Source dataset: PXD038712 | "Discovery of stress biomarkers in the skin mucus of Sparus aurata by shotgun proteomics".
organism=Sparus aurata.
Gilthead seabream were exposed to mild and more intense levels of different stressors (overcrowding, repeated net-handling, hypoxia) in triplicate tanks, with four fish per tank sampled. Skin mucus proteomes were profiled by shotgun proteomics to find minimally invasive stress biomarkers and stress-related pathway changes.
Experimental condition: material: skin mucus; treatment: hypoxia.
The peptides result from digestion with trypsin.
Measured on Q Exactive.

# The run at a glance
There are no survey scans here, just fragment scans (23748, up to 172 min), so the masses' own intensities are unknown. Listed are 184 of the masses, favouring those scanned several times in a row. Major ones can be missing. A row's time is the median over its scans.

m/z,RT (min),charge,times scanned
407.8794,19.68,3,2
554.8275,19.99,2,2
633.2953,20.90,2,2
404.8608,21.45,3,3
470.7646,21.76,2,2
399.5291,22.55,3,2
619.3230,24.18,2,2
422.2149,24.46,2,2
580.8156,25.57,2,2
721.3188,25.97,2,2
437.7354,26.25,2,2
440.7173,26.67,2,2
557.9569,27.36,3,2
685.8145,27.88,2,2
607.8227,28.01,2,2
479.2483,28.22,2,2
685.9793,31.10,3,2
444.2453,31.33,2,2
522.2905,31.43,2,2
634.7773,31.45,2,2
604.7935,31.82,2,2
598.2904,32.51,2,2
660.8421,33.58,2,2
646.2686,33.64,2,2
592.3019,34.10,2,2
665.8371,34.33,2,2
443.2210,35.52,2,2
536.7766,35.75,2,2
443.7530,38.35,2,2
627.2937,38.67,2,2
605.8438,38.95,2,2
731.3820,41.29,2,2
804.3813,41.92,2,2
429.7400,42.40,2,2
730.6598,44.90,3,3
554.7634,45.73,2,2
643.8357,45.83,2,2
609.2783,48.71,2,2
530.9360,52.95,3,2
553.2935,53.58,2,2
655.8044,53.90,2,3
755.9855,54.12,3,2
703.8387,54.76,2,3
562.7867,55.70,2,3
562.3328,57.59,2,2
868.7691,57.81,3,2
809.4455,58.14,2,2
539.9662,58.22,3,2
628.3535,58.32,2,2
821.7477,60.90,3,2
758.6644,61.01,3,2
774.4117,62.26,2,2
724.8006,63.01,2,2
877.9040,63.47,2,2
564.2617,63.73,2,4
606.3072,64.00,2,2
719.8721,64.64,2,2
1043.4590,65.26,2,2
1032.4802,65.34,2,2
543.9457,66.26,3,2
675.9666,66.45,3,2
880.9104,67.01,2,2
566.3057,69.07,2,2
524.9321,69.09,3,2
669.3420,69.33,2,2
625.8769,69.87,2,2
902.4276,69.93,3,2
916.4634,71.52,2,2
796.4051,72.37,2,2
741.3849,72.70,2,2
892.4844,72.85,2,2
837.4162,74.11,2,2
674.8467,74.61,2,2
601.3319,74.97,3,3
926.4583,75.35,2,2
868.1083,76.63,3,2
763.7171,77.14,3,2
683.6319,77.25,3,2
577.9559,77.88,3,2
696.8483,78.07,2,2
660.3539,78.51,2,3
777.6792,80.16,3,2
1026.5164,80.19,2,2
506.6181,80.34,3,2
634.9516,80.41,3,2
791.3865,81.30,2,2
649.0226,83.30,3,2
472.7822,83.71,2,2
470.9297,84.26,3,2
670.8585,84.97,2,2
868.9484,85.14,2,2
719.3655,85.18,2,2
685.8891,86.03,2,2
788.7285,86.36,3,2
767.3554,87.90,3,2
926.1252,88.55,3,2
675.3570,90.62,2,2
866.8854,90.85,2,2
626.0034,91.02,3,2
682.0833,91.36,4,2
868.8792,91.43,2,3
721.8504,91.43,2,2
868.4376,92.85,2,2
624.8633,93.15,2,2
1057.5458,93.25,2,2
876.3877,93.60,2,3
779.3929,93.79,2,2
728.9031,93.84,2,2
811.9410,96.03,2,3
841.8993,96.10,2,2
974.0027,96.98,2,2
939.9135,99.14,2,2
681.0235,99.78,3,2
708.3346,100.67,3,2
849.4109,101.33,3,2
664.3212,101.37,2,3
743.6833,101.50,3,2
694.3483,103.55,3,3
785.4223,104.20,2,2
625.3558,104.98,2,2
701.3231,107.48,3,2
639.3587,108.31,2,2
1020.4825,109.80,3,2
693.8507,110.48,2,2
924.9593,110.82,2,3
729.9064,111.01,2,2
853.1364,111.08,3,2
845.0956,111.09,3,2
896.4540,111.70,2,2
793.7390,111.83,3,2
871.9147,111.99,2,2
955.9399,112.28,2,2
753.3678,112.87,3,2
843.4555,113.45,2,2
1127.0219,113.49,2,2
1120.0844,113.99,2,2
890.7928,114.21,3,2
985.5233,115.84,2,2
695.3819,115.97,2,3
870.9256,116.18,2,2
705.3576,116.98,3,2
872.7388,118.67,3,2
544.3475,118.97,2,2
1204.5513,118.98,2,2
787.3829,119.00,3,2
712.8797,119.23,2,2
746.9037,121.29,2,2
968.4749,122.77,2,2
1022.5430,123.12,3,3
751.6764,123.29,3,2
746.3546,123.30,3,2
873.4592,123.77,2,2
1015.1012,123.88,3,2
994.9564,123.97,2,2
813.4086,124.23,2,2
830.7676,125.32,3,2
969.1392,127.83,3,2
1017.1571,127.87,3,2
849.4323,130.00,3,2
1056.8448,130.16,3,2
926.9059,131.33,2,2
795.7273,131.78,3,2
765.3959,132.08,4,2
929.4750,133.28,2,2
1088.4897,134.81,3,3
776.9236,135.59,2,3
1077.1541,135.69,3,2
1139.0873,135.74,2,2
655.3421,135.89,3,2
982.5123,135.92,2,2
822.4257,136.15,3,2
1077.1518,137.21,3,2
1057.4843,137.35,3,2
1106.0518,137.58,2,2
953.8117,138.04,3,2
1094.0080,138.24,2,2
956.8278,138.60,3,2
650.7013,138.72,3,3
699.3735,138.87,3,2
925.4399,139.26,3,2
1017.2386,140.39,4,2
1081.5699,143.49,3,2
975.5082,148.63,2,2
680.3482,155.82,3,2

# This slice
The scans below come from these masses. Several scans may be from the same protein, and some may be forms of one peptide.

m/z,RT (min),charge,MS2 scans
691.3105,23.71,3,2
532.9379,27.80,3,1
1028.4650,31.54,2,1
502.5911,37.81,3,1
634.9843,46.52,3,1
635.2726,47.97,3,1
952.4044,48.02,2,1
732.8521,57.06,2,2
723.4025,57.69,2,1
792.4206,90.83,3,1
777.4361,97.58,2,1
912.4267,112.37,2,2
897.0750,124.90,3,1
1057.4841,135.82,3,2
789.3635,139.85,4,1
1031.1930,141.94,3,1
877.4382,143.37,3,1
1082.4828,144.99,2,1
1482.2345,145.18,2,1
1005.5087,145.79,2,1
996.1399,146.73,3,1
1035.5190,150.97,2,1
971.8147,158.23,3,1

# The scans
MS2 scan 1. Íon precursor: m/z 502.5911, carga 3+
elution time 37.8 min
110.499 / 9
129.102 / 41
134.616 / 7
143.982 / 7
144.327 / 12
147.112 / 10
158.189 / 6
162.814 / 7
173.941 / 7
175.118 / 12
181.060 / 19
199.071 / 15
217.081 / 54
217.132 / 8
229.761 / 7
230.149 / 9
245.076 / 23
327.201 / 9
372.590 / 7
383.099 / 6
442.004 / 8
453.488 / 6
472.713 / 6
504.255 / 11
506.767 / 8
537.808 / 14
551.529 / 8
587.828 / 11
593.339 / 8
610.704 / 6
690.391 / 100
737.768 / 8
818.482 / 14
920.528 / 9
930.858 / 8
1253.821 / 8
Possible sequences: {"DESTGPTKPFITGR": "high, 90%"}
From: Scinderin like a (scinla, A0A671V0U3)
Ions assigned:
175.118 → y(1)
217.081 → a(2)
230.149 → int. TK
245.076 → b(2)
327.201 → int. PTK
587.828 → y(11)++
593.339 → y(5)
690.391 → y(6)
818.482 → y(7)

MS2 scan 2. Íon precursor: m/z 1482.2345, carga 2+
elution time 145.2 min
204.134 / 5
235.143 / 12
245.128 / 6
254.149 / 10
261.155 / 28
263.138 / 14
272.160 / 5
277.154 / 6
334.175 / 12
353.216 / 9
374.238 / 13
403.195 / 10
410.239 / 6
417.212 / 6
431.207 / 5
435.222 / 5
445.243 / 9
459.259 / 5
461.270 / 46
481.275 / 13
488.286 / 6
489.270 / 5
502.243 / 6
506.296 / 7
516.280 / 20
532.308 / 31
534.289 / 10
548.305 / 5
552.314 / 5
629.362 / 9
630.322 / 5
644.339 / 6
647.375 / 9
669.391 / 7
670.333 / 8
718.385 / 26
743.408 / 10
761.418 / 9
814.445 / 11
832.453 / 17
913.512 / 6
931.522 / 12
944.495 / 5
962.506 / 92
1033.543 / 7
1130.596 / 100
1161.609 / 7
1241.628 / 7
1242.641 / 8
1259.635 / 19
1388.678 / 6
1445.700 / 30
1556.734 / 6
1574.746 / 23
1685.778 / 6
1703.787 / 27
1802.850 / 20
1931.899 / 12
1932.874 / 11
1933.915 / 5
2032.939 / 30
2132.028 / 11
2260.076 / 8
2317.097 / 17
Possible sequences: {"YVASLLGGAVTEVEEGEEPAPFWASLGGK": "very high, 99%"}
From: Scinderin like a (scinla, A0A671V0U3)
Ions assigned:
204.134 → y(2)
235.143 → a(2)
245.128 → b(2)-H2O
254.149 → int. ASL-H2O
261.155 → y(3)
263.138 → b(2)
272.160 → int. ASL
334.175 → b(3)
374.238 → y(4)
403.195 → b(4)-H2O
431.207 → int. PFW
461.270 → y(5)
502.243 → int. APFW
506.296 → a(5)
516.280 → b(5)-H2O
532.308 → y(6)
534.289 → b(5)
629.362 → b(6)-H2O
647.375 → b(6)
670.333 → int. PAPFWA
718.385 → y(7)
743.408 → b(8)-H2O
761.418 → b(8)
814.445 → b(9)-H2O
832.453 → b(9)
913.512 → b(10)-H2O
931.522 → b(10)
944.495 → y(9)-H2O
962.506 → y(9)
1033.543 → y(10)
1130.596 → y(11)
1161.609 → b(12)
1241.628 → y(12)-H2O
1242.641 → y(12)-H2O M+1
1259.635 → y(12)
1388.678 → y(13)
1445.700 → y(14)
1556.734 → y(15)-H2O
1574.746 → y(15)
1685.778 → y(16)-H2O
1703.787 → y(16)
1802.850 → y(17)
1931.899 → y(18)
2032.939 → y(19)
2132.028 → y(20)
2260.076 → y(22)
2317.097 → y(23)

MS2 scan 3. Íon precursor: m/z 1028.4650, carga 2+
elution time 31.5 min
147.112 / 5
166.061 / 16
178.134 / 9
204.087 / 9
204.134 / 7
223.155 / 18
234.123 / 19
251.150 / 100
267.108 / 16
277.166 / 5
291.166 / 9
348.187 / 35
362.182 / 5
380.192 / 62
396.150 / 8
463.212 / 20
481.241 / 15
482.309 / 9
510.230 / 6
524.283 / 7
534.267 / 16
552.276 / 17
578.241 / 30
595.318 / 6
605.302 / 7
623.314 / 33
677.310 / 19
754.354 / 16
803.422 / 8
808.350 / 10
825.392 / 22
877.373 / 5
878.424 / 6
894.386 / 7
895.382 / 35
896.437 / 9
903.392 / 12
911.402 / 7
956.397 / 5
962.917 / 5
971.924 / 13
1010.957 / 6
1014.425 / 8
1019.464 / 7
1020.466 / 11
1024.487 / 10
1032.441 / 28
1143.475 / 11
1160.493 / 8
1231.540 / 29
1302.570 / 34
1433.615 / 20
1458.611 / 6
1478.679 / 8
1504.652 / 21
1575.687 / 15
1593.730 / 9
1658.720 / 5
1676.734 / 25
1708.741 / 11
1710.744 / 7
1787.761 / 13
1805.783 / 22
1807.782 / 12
Possible sequences: {"LHETAAMAAQHSMVDDGSGK": "very high, 99%"}
From: Scinderin like a (scinla, A0A671V0U3)
Ions assigned:
147.112 → y(1)
204.134 → y(2)
223.155 → a(2)
251.150 → b(2)
267.108 → int. HE
291.166 → y(3)
348.187 → y(4)
362.182 → b(3)-H2O
380.192 → b(3)
463.212 → y(5)
481.241 → b(4)
524.283 → a(5)
534.267 → b(5)-H2O
552.276 → b(5)
578.241 → y(6)
595.318 → a(6)
605.302 → b(6)-H2O
623.314 → b(6)
677.310 → y(7)
754.354 → b(7)
808.350 → y(8)
825.392 → b(8)
877.373 → y(9)-H2O
878.424 → b(9)-H2O
894.386 → y(18)-H2O++
895.382 → y(9)
896.437 → b(9)
903.392 → y(18)++
962.917 → y(19)-H2O++
971.924 → y(19)++
1014.425 → y(10)-H2O
1019.464 → p-H2O++
1024.487 → b(10)
1032.441 → y(10)
1143.475 → y(11)-NH3
1160.493 → y(11)
1231.540 → y(12)
1302.570 → y(13)
1433.615 → y(14)
1478.679 → b(14)
1504.652 → y(15)
1575.687 → y(16)
1658.720 → y(17)-H2O
1676.734 → y(17)
1708.741 → b(16)
1787.761 → y(18)-H2O
1805.783 → y(18)

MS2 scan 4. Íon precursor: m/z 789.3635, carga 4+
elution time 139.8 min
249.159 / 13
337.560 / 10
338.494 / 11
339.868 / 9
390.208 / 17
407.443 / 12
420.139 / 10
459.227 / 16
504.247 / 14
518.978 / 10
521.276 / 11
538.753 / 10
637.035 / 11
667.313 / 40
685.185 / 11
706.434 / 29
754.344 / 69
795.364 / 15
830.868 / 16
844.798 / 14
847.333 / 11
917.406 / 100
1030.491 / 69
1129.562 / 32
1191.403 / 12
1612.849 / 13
Possible sequences: {"VLMDPSTHGQFFGGDC(+57.02)YLVLYSYNTGGR": "high, 90%"}
From: Scinderin like a (scinla, A0A671V0U3)
Ions assigned:
390.208 → y(4)
459.227 → b(4)
504.247 → y(5)
667.313 → y(6)
754.344 → y(7)
917.406 → y(8)
1030.491 → y(9)
1129.562 → y(10)

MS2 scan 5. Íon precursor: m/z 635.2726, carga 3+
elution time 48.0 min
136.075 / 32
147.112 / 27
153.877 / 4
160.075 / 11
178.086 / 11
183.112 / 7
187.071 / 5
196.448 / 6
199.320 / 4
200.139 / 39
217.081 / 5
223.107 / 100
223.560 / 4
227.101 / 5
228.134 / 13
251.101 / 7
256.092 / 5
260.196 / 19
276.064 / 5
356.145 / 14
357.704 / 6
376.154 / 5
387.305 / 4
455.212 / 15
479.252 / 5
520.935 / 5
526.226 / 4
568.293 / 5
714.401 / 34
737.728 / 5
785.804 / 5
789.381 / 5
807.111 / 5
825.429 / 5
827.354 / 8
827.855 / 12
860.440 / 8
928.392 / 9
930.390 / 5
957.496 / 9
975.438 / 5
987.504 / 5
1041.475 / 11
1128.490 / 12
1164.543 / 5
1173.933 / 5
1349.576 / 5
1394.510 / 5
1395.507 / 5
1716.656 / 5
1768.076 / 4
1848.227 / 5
Possible sequences: {"SYDATTHFETTC(+57.02)DDIK": "high, 90%"}
From: Rab GDP dissociation inhibitor (GDI2, A0A671WSN2)
Ions assigned:
136.075 → imm(Y)
147.112 → y(1)
223.107 → a(2)
251.101 → b(2)
260.196 → y(2)
827.354 → y(14)++
827.855 → y(14)++ M+1
1128.490 → y(9)
1349.576 → y(11)-NH3

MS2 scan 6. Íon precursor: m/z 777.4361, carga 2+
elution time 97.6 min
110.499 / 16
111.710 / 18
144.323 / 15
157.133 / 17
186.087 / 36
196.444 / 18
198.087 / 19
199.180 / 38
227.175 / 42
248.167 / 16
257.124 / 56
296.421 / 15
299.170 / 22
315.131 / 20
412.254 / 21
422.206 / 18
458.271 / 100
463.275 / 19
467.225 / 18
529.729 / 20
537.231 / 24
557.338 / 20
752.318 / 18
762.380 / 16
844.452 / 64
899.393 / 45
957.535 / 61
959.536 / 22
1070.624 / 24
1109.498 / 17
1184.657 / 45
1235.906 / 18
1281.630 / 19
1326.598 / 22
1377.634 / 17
Possible sequences: {"GQAINLLDTAVPVSR": "very high, 99%"}
From: Dynamin-1-like protein (si:dkey-32e23.4, A0A671V8N8)
Ions assigned:
186.087 → b(2)
199.180 → int. LL-CO
227.175 → int. LL
257.124 → b(3)
299.170 → int. AIN
412.254 → int. AINL
458.271 → y(4)
467.225 → b(5)-NH3
557.338 → y(5)
844.452 → y(8)
957.535 → y(9)
1070.624 → y(10)
1184.657 → y(11)

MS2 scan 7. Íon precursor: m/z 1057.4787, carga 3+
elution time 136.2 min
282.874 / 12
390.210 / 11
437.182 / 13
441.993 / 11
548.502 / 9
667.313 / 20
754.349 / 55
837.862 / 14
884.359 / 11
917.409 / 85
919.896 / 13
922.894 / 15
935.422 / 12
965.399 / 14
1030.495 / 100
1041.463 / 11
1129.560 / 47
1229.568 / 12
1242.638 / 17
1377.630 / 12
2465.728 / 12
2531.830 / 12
Compared with scan 4, the neutral mass is about 15.99 Da heavier. Recurring here: that scan's y(4), y(6), y(7), y(8), y(9) and y(10).
Possible sequences: {"VLM(+15.99)DPSTHGQFFGGDC(+57.02)YLVLYSYNTGGR": "high, 90%"}
From: Scinderin like a (scinla, A0A671V0U3)
Ions assigned:
390.210 → y(4)
437.182 → int. C(+57.02)YL
667.313 → y(6)
754.349 → y(7)
917.409 → y(8)
1030.495 → y(9)
1129.560 → y(10)
1229.568 → b(11)
1242.638 → y(11)

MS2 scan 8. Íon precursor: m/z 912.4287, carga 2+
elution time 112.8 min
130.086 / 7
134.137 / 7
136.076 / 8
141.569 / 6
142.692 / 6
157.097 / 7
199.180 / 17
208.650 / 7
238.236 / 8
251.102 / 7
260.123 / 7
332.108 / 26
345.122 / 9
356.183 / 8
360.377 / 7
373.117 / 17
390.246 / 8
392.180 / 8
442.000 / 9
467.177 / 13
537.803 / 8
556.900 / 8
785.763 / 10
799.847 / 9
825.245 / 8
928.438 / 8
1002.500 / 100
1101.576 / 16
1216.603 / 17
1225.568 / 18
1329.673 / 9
Possible sequences: {"TDDYLDVPC(+57.02)LETINR": "high, 90%"}
From: a variant or close relative of Rab GDP dissociation inhibitor (GDI2, A0A671WSN2)
Ions assigned:
136.076 → imm(Y)
332.108 → b(3)
392.180 → int. DYL
1002.500 → y(8)
1101.576 → y(9)
1216.603 → y(10)
1329.673 → y(11)

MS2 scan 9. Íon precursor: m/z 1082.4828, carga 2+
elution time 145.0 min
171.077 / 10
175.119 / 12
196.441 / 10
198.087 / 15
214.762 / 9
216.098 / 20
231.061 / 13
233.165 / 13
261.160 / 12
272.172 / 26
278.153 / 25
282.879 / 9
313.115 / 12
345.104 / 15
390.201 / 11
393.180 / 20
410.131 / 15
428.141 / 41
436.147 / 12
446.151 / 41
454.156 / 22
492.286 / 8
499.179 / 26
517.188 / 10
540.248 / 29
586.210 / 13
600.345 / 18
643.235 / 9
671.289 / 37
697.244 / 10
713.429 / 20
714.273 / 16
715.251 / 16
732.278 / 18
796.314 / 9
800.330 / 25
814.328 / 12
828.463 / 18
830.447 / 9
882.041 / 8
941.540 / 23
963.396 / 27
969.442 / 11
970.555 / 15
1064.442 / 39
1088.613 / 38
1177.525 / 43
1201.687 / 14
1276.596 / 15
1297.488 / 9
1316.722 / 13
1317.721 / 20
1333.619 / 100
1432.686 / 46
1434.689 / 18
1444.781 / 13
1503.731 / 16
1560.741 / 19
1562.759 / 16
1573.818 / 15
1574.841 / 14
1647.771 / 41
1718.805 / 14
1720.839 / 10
Possible sequences: {"DDNTASGAVGVLTYEMFN(+0.98)MK": "very high, 99%"}
From: Bryoporin-like (LOC115571286, A0A671XID9)
Ions assigned:
198.087 → int. NT-H2O
216.098 → int. NT
231.061 → b(2)
278.153 → y(2)
345.104 → b(3)
393.180 → y(3)
428.141 → b(4)-H2O
446.151 → b(4)
499.179 → b(5)-H2O
517.188 → b(5)
540.248 → y(4)
586.210 → b(6)-H2O
643.235 → b(7)-H2O
671.289 → y(5)
714.273 → b(8)-H2O
715.251 → b(8)-NH3
732.278 → b(8)
800.330 → y(6)
814.328 → b(9)-NH3
963.396 → y(7)
1064.442 → y(8)
1177.525 → y(9)
1276.596 → y(10)
1333.619 → y(11)
1432.686 → y(12)
1503.731 → y(13)
1560.741 → y(14)
1647.771 → y(15)
1718.805 → y(16)

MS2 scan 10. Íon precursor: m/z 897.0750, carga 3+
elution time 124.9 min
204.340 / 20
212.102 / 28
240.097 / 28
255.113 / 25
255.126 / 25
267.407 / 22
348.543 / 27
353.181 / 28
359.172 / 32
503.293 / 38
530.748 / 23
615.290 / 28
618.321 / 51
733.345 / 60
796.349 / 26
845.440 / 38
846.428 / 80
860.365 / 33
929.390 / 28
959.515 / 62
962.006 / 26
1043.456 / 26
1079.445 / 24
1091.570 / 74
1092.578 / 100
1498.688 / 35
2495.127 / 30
Possible sequences: {"NPFQQNMLSMSEC(+57.02)YILDN(+0.98)GGNKK": "high, 85%", "other": "very low, 15%"}
From: Scinderin like a (scinla, A0A671V0U3)
Ions assigned:
212.102 → b(2)
359.172 → b(3)
503.293 → y(5)
615.290 → b(5)
618.321 → y(6)
733.345 → y(7)
846.428 → y(8)
860.365 → b(7)
959.515 → y(9)
1043.456 → b(9)-NH3
1498.688 → y(13)

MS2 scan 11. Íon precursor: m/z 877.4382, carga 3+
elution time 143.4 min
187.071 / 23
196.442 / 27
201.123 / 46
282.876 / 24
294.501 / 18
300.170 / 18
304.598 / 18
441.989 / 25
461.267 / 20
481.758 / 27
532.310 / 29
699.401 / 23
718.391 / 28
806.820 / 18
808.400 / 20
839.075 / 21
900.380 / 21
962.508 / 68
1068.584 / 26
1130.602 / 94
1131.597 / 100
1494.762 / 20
Relative to scan 2, this peptide measures about 333.16 Da lighter. Recurring here: scan 2's y(5), y(6), y(7), y(9) and y(11). Shifted by that mass: scan 2's b(5) to 201.123 (b(2) here).
Possible sequences: {"SLLGGAVTEVEEGEEPAPFWASLGGK": "high, 90%"}
From: Scinderin like a (scinla, A0A671V0U3)
Ions assigned:
187.071 → int. EG
201.123 → b(2)
461.267 → y(5)
481.758 → y(9)++
532.310 → y(6)
699.401 → b(8)
718.391 → y(7)
962.508 → y(9)
1130.602 → y(11)
1131.597 → y(11) M+1

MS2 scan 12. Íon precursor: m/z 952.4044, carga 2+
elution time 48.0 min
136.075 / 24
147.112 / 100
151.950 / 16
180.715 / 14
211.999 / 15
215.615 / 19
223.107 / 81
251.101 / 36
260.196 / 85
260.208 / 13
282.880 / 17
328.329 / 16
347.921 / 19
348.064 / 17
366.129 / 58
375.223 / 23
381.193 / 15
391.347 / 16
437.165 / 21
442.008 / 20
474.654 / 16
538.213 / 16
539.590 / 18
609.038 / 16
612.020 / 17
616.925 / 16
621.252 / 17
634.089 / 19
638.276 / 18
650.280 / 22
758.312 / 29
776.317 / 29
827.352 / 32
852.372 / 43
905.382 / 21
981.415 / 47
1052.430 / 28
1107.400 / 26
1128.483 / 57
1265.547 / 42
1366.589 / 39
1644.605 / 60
The same neutral mass as scan 5, at another charge and at about the same time. The peaks in common include that scan's b(2), y(1), y(2), y(9) and y(14)++.
Possible sequences: {"SYDATTHFETTC(+57.02)DDIK": "very high, 99%"}
From: Rab GDP dissociation inhibitor (GDI2, A0A671WSN2)
Ions assigned:
136.075 → imm(Y)
147.112 → y(1)
223.107 → a(2)
251.101 → b(2)
260.196 → y(2)
366.129 → b(3)
375.223 → y(3)
437.165 → b(4)
538.213 → b(5)
621.252 → b(6)-H2O
650.280 → y(5)
758.312 → b(7)-H2O
776.317 → b(7)
827.352 → y(14)++
852.372 → y(7)
905.382 → b(8)-H2O
981.415 → y(8)
1052.430 → b(9)
1128.483 → y(9)
1265.547 → y(10)
1366.589 → y(11)
1644.605 → b(14)

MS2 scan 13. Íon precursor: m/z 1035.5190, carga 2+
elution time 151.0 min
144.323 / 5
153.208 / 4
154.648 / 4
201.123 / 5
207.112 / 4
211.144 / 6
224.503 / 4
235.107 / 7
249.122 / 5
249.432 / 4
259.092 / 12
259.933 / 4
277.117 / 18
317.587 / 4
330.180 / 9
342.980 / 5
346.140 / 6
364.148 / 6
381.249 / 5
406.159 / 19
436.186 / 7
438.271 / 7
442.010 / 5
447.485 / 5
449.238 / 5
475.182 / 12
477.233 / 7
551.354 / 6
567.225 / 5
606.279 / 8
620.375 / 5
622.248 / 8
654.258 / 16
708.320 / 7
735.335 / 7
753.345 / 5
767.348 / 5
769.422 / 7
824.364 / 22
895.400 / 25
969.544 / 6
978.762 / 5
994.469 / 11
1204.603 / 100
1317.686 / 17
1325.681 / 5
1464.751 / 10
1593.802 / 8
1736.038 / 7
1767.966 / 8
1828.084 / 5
Possible sequences: {"LSFEEFLPLVAGLSMACDK": "very high, 99%"}
From: Protein S100-A1-like (LOC115566668, A0A671W834)
Ions assigned:
201.123 → b(2)
207.112 → int. SF-CO
211.144 → int. LP
235.107 → int. SF
249.122 → int. FE-CO
259.092 → int. EE
277.117 → int. FE
330.180 → b(3)-H2O
346.140 → int. SFE-H2O
364.148 → int. SFE
381.249 → int. PLVA
406.159 → int. FEE
436.186 → y(4)
438.271 → int. PLVAG
449.238 → a(4)
477.233 → b(4)
551.354 → int. PLVAGL
567.225 → y(5)
606.279 → b(5)
654.258 → y(6)
735.335 → b(6)-H2O
753.345 → b(6)
767.348 → y(7)
824.364 → y(8)
895.400 → y(9)
994.469 → y(10)
1204.603 → y(12)
1317.686 → y(13)
1464.751 → y(14)
1593.802 → y(15)

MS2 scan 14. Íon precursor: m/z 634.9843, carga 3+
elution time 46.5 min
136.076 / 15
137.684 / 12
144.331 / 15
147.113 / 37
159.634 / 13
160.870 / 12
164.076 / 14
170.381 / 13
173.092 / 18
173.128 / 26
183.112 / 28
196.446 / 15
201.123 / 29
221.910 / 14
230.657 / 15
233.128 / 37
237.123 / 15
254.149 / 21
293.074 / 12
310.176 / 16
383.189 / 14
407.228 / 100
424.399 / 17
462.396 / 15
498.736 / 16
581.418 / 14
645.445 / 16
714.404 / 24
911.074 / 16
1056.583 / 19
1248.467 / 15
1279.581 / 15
Possible sequences: {"LSAEC(+57.02)QSAGHSGVLVPYK": "high, 90%"}
From: Dehydrogenase/reductase SDR family member 11 (LOC115595683, A0A671TDC0)
Ions assigned:
136.076 → imm(Y)
147.113 → y(1)
173.128 → a(2)
183.112 → b(2)-H2O
201.123 → b(2)
254.149 → b(3)-H2O
310.176 → y(2)
383.189 → b(4)-H2O
407.228 → y(3)
1056.583 → y(10)

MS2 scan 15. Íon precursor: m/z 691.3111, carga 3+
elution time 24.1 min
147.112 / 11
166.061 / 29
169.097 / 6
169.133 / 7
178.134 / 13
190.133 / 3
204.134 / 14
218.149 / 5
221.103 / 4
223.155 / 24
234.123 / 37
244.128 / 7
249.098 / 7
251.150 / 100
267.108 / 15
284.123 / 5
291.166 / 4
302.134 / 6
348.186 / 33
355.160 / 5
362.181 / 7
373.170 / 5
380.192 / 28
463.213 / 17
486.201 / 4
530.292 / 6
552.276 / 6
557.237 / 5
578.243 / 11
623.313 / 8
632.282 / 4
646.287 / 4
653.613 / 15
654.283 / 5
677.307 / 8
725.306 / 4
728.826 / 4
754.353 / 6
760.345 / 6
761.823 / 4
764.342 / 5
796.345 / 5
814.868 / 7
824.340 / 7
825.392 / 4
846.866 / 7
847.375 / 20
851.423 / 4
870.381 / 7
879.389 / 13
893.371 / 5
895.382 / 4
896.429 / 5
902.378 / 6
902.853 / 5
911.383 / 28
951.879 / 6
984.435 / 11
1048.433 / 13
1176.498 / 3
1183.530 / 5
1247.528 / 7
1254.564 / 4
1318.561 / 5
Against scan 3, the neutral mass is about 16.00 Da heavier. The peaks in common include scan 3's b(9), y(1), y(2), y(3), y(4), y(5), y(6) and y(7). Moved by the same mass: that scan's y(8) to 824.340, y(9) to 911.383, y(10) to 1048.433, y(11) to 1176.498, y(12) to 1247.528.
Possible sequences: {"LHETAAMAAQHSM(+15.99)VDDGSGK": "very high, 99%"}
From: Scinderin like a (scinla, A0A671V0U3)
Ions assigned:
147.112 → y(1)
204.134 → y(2)
223.155 → a(2)
244.128 → int. TAA
249.098 → int. HE-H2O
251.150 → b(2)
267.108 → int. HE
284.123 → int. ETA-H2O
291.166 → y(3)
302.134 → int. ETA
348.186 → y(4)
362.181 → b(3)-H2O
373.170 → int. ETAA
380.192 → b(3)
463.213 → y(5)
552.276 → b(5)
578.243 → y(6)
623.313 → b(6)
653.613 → y(19)+++
677.307 → y(7)
725.306 → y(14)++
754.353 → b(7)
760.345 → y(8)-CH4SO
764.342 → y(16)-CH4SO++
796.345 → y(16)++
814.868 → y(17)-CH4SO++
824.340 → y(8)
825.392 → b(8)
846.866 → y(17)++
847.375 → y(9)-CH4SO
893.371 → y(9)-H2O
896.429 → b(9)
902.378 → y(18)-H2O++
911.383 → y(9)
984.435 → y(10)-CH4SO
1048.433 → y(10)
1176.498 → y(11)
1183.530 → y(12)-CH4SO
1247.528 → y(12)
1254.564 → y(13)-CH4SO
1318.561 → y(13)

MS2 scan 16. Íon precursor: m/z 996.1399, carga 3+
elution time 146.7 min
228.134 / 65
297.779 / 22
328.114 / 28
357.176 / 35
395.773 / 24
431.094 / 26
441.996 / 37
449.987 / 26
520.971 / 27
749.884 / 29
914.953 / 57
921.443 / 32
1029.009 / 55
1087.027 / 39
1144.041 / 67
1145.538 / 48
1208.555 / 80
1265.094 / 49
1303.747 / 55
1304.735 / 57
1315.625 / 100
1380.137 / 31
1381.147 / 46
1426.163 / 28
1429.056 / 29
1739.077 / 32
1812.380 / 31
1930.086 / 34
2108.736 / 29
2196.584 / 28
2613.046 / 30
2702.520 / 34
Possible sequences: {"NLETLEDDLDFLRDQFTTTEVNMAR": "high, 90%"}
From: Prefoldin subunit 3 (VBP1, A0A671VWW1)
Ions assigned:
228.134 → b(2)
357.176 → b(3)
914.953 → y(15)++
921.443 → y(8)
1029.009 → y(17)++
1144.041 → y(19)++
1208.555 → y(20)++
1265.094 → y(21)++
1315.625 → y(22)++
1380.137 → y(23)++

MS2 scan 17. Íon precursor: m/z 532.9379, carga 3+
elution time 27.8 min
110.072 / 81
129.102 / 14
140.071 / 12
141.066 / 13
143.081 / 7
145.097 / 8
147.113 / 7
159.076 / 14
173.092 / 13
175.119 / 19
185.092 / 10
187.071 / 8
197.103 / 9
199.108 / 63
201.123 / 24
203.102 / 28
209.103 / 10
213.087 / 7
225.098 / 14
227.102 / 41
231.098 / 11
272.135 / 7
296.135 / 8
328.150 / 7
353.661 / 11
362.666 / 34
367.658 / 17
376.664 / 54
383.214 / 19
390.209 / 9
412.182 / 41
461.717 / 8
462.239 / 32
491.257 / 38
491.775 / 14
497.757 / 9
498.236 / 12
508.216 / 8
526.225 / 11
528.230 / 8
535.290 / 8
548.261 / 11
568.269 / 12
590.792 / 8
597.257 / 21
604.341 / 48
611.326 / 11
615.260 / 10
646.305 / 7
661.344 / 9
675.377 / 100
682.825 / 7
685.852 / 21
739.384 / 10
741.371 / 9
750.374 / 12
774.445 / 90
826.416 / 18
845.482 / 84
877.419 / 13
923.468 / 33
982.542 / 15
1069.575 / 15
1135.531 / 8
Possible sequences: {"PETAESHAVALTTNR": "very high, 99%"}
From: Bryoporin-like (LOC115571286, A0A671XID9)
Ions assigned:
110.072 → imm(H)
145.097 → int. TA-CO
173.092 → int. TA
175.119 → y(1)
185.092 → int. TT-H2O
197.103 → int. SH-CO
199.108 → a(2)
203.102 → int. TT
209.103 → int. HA
213.087 → int. ET-H2O
225.098 → int. SH
227.102 → b(2)
231.098 → int. ET
272.135 → y(2)-NH3
296.135 → int. SHA
328.150 → b(3)
367.658 → b(7)-H2O++
376.664 → b(7)++
390.209 → y(3)
412.182 → b(8)++
461.717 → b(9)++
491.257 → y(4)
491.775 → y(9)++
528.230 → b(5)
535.290 → y(10)++
604.341 → y(5)
615.260 → b(6)
675.377 → y(6)
685.852 → y(13)++
741.371 → y(14)-H2O++
750.374 → y(14)++
774.445 → y(7)
845.482 → y(8)
982.542 → y(9)
1069.575 → y(10)

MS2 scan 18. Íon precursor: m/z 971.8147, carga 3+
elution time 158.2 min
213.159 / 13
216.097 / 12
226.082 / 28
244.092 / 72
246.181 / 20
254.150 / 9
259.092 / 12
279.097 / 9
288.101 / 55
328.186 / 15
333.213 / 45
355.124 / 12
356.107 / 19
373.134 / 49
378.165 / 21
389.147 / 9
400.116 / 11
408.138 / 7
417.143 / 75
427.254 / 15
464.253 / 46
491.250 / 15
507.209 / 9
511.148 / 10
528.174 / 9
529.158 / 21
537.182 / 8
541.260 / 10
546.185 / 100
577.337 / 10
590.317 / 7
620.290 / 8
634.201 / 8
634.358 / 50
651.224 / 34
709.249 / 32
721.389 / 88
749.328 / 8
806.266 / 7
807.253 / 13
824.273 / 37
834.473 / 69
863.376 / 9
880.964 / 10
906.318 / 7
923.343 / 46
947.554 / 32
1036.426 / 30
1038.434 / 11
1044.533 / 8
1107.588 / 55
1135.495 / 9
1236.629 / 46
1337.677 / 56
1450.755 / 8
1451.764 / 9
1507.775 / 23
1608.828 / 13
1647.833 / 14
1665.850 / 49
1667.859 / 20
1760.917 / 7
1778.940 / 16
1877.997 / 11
Possible sequences: {"(+42.01)-MNEEYDVIVLGTGLTEC(+57.02)ILSGIMSVK": "very high, 99%"}
From: Rab GDP dissociation inhibitor (GDI2, A0A671WSN2)
Ions assigned:
213.159 → int. VI
216.097 → int. GTG
226.082 → int. NE-H2O
244.092 → int. NE
246.181 → y(2)
259.092 → int. EE
279.097 → int. YD
288.101 → b(2)
328.186 → int. DVI
333.213 → y(3)
355.124 → int. NEE-H2O
373.134 → int. NEE
378.165 → int. YDV
389.147 → a(3)
400.116 → b(3)-NH3
408.138 → int. EYD
417.143 → b(3)
427.254 → int. DVIV
464.253 → y(4)
491.250 → int. YDVI
507.209 → int. EYDV
528.174 → b(4)-H2O
529.158 → b(4)-NH3
537.182 → int. EEYD
546.185 → b(4)
577.337 → y(5)
634.358 → y(6)
709.249 → b(5)
721.389 → y(7)
806.266 → b(6)-H2O
807.253 → b(6)-NH3
824.273 → b(6)
834.473 → y(8)
880.964 → y(17)-H2O++
906.318 → b(7)-NH3
923.343 → b(7)
947.554 → y(9)
1036.426 → b(8)
1107.588 → y(10)
1135.495 → b(9)
1236.629 → y(11)
1337.677 → y(12)
1450.755 → y(13)
1451.764 → y(13) M+1
1507.775 → y(14)
1608.828 → y(15)
1647.833 → y(16)-H2O
1665.850 → y(16)
1760.917 → y(17)-H2O
1778.940 → y(17)
1877.997 → y(18)

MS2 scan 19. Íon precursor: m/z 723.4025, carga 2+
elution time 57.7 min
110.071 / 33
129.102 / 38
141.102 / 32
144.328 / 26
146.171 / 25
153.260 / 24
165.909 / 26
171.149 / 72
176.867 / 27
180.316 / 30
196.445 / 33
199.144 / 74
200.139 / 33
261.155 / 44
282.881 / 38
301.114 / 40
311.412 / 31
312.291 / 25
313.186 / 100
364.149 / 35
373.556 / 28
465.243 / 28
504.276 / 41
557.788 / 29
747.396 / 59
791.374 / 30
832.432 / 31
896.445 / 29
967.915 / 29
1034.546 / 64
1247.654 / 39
Possible sequences: {"VVNVSSLGGSTALNK": "high, 90%"}
From: a variant or close relative of carbonyl reductase (NADPH) (CBR1, A0A671WT62)
Ions assigned:
129.102 → y(1)-H2O
171.149 → a(2)
199.144 → b(2)
261.155 → y(2)
313.186 → b(3)
747.396 → y(8)
1034.546 → y(11)
1247.654 → y(13)

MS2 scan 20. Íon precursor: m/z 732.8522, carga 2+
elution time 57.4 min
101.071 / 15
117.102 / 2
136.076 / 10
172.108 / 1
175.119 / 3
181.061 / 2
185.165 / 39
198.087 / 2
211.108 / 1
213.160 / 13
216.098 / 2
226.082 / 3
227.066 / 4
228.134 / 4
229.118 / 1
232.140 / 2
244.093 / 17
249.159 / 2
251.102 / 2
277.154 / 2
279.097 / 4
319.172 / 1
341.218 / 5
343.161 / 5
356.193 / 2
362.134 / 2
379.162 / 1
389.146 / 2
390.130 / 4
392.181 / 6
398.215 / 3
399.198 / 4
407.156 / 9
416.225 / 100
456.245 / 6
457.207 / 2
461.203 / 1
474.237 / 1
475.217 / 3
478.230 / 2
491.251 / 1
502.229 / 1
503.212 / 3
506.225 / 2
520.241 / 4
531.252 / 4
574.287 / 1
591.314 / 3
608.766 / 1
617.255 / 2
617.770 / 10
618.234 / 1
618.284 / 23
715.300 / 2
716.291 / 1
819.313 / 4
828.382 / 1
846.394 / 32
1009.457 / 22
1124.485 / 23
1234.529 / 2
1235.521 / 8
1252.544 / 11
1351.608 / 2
Possible sequences: {"IVQDYLDSDPSGR": "very high, 99%"}
From: Scinderin like a (scinla, A0A671V0U3)
Ions assigned:
101.071 → imm(Q)
136.076 → imm(Y)
175.119 → y(1)
185.165 → a(2)
213.160 → b(2)
216.098 → int. QD-CO
228.134 → int. VQ
229.118 → int. LD
232.140 → y(2)
244.093 → int. QD
249.159 → int. YL-CO
251.102 → int. DY-CO
277.154 → int. YL
279.097 → int. DY
319.172 → y(3)
341.218 → b(3)
343.161 → int. VQD
392.181 → int. DYL
398.215 → y(4)-H2O
399.198 → y(4)-NH3
407.156 → int. QDY
416.225 → y(4)
456.245 → b(4)
506.225 → int. VQDY
520.241 → int. QDYL
531.252 → y(5)
617.770 → y(11)-H2O++
618.284 → y(6)
715.300 → y(7)-H2O
716.291 → y(7)-NH3
828.382 → y(8)-H2O
846.394 → y(8)
1009.457 → y(9)
1124.485 → y(10)
1234.529 → y(11)-H2O
1235.521 → y(11)-NH3
1252.544 → y(11)
1351.608 → y(12)

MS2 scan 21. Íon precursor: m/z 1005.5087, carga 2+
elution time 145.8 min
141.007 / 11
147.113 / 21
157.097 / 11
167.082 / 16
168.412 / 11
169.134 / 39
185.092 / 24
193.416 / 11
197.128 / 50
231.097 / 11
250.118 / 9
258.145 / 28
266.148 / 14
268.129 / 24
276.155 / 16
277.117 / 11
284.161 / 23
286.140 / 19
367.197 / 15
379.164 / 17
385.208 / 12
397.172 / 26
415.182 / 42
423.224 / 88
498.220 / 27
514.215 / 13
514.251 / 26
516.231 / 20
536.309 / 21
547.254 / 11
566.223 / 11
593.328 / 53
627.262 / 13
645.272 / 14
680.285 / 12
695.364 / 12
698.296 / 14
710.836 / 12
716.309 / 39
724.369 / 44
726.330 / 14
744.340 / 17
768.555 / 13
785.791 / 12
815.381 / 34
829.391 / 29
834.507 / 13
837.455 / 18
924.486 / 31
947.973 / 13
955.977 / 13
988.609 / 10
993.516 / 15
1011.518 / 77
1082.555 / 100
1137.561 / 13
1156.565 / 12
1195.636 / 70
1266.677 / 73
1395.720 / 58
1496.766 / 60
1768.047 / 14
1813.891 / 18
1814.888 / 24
Possible sequences: {"VPSTETEALASSLMGLFEK": "very high, 99%"}
From: Rab GDP dissociation inhibitor (GDI2, A0A671WSN2)
Ions assigned:
147.113 → y(1)
157.097 → int. PS-CO
167.082 → int. PS-H2O
169.134 → a(2)
185.092 → int. PS
197.128 → b(2)
231.097 → int. TE
258.145 → y(2)-H2O
266.148 → b(3)-H2O
268.129 → int. PST-H2O
276.155 → y(2)
277.117 → int. FE
284.161 → b(3)
286.140 → int. PST
367.197 → b(4)-H2O
385.208 → b(4)
415.182 → int. PSTE
423.224 → y(3)
514.251 → b(5)
516.231 → int. PSTET
536.309 → y(4)
593.328 → y(5)
645.272 → int. PSTETE
724.369 → y(6)
726.330 → b(7)-H2O
744.340 → b(7)
815.381 → b(8)
837.455 → y(7)
924.486 → y(8)
955.977 → y(18)++
993.516 → y(9)-H2O
1011.518 → y(9)
1082.555 → y(10)
1195.636 → y(11)
1266.677 → y(12)
1395.720 → y(13)
1496.766 → y(14)
1813.891 → y(17)
1814.888 → y(17) M+1

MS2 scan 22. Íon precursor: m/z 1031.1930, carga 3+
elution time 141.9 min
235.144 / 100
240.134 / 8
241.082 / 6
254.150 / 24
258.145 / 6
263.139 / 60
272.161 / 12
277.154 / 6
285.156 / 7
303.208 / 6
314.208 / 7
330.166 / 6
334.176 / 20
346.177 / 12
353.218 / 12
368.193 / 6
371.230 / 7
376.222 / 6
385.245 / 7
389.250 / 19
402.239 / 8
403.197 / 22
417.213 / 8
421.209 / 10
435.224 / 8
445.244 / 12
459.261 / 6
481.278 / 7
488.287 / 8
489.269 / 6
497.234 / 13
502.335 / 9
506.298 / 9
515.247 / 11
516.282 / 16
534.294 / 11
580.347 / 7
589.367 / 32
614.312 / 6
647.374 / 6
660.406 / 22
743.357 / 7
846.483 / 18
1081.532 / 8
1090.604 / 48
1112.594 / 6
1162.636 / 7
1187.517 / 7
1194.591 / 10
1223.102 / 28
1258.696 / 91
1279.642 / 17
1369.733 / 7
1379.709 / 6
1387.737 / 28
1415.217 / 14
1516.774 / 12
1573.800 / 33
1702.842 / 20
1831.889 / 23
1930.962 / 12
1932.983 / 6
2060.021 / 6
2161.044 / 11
Against scan 2, the neutral mass is about 128.10 Da heavier. Recurring here: that scan's b(2), b(3), b(5) and b(6). Moved by the same mass: scan 2's y(3) to 389.250 (y(4) here), y(4) to 502.335 (y(5) here), y(5) to 589.367 (y(6) here), y(6) to 660.406 (y(7) here), y(7) to 846.483 (y(8) here).
Possible sequences: {"YVASLLGGAVTEVEEGEEPAPFWASLGGKK": "very high, 99%"}
From: Scinderin like a (scinla, A0A671V0U3)
Ions assigned:
235.144 → a(2)
240.134 → int. VAS-H2O
254.150 → int. ASL-H2O
258.145 → int. VAS
263.139 → b(2)
272.161 → int. ASL
285.156 → int. GGAV
314.208 → int. SLL
330.166 → int. VTE
334.176 → b(3)
371.230 → int. VASL
385.245 → int. ASLL
389.250 → y(4)
403.197 → b(4)-H2O
421.209 → b(4)
502.335 → y(5)
506.298 → a(5)
516.282 → b(5)-H2O
534.294 → b(5)
589.367 → y(6)
647.374 → b(6)
660.406 → y(7)
846.483 → y(8)
1090.604 → y(10)
1194.591 → y(23)++
1223.102 → y(24)++
1258.696 → y(12)
1279.642 → y(25)++
1369.733 → y(13)-H2O
1379.709 → y(27)++
1387.737 → y(13)
1415.217 → y(28)++
1516.774 → y(14)
1573.800 → y(15)
1702.842 → y(16)
1831.889 → y(17)
2161.044 → y(20)

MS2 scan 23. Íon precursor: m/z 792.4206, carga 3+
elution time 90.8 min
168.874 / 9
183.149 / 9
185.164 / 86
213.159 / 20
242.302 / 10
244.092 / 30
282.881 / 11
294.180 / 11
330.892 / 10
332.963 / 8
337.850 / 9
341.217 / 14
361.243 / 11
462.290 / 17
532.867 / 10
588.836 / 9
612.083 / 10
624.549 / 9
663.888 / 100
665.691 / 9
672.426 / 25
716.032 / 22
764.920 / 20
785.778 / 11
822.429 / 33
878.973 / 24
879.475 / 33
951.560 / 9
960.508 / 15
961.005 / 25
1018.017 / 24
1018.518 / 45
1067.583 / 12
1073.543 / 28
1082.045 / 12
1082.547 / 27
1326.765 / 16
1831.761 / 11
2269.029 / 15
Relative to scan 20, the neutral mass is about 910.55 Da heavier. Shared peaks include scan 20's b(2) and b(3). Moved by the same mass: that scan's y(4) to 1326.765 (y(13) here).
Possible sequences: {"IVQDYLDSDPSGRSGIPITTIK": "high, 90%"}
From: Scinderin like a (scinla, A0A671V0U3)
Ions assigned:
185.164 → a(2)
213.159 → b(2)
244.092 → int. QD
341.217 → b(3)
361.243 → y(3)
462.290 → y(4)
663.888 → y(13)++
672.426 → y(6)
764.920 → y(15)++
822.429 → y(16)++
878.973 → y(17)++
879.475 → y(17)++ M+1
960.508 → y(18)++
961.005 → y(18)++ M+1
1018.017 → y(19)++
1018.518 → y(19)++ M+1
1082.045 → y(20)++
1082.547 → y(20)++ M+1
1326.765 → y(13)

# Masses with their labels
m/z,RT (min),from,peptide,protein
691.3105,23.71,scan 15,LHETAAMAAQHSM(+15.99)VDDGSGK,scinla
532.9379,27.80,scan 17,PETAESHAVALTTNR,Bryoporin-like (A0A671XID9)
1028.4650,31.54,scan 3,LHETAAMAAQHSMVDDGSGK,scinla
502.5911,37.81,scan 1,DESTGPTKPFITGR,scinla
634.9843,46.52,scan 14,LSAEC(+57.02)QSAGHSGVLVPYK,Dehydrogenase/reductase SDR family member 11 (A0A671TDC0)
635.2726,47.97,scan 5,SYDATTHFETTC(+57.02)DDIK,GDI2
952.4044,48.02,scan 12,SYDATTHFETTC(+57.02)DDIK,GDI2
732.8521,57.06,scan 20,IVQDYLDSDPSGR,scinla
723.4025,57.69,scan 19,VVNVSSLGGSTALNK,a variant or close relative of CBR1
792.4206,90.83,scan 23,IVQDYLDSDPSGRSGIPITTIK,scinla
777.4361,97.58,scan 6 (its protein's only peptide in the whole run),GQAINLLDTAVPVSR,si:dkey-32e23.4 (rests on one peptide)
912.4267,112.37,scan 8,TDDYLDVPC(+57.02)LETINR,a variant or close relative of GDI2
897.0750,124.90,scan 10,NPFQQNMLSMSEC(+57.02)YILDN(+0.98)GGNKK,scinla
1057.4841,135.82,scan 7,VLM(+15.99)DPSTHGQFFGGDC(+57.02)YLVLYSYNTGGR,scinla
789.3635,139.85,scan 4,VLMDPSTHGQFFGGDC(+57.02)YLVLYSYNTGGR,scinla
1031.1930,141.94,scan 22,YVASLLGGAVTEVEEGEEPAPFWASLGGKK,scinla
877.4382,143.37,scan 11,SLLGGAVTEVEEGEEPAPFWASLGGK,scinla
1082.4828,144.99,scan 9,DDNTASGAVGVLTYEMFN(+0.98)MK,Bryoporin-like (A0A671XID9)
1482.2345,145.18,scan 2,YVASLLGGAVTEVEEGEEPAPFWASLGGK,scinla
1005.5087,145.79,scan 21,VPSTETEALASSLMGLFEK,GDI2
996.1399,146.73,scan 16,NLETLEDDLDFLRDQFTTTEVNMAR,VBP1
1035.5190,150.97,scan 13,LSFEEFLPLVAGLSMACDK,Protein S100-A1-like (A0A671W834)
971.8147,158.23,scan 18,(+42.01)-MNEEYDVIVLGTGLTEC(+57.02)ILSGIMSVK,GDI2

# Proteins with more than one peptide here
- Scans 1, 2, 3, 4, 7, 10, 11, 15, 20, 22 and 23: 9 peptides of Scinderin like a (scinla, A0A671V0U3). These scans cover residues 248-270, 328-341, 355-374, 386-413, 548-577 and 651-672 of its 716 residues.
- Scans 5, 8, 12, 18 and 21: 4 peptides of Rab GDP dissociation inhibitor (GDI2, A0A671WSN2) or of its close relatives.
- Scans 9 and 17: 2 peptides of Bryoporin-like (LOC115571286, A0A671XID9). These scans cover residues 2-16 and 64-83 of its 174 residues.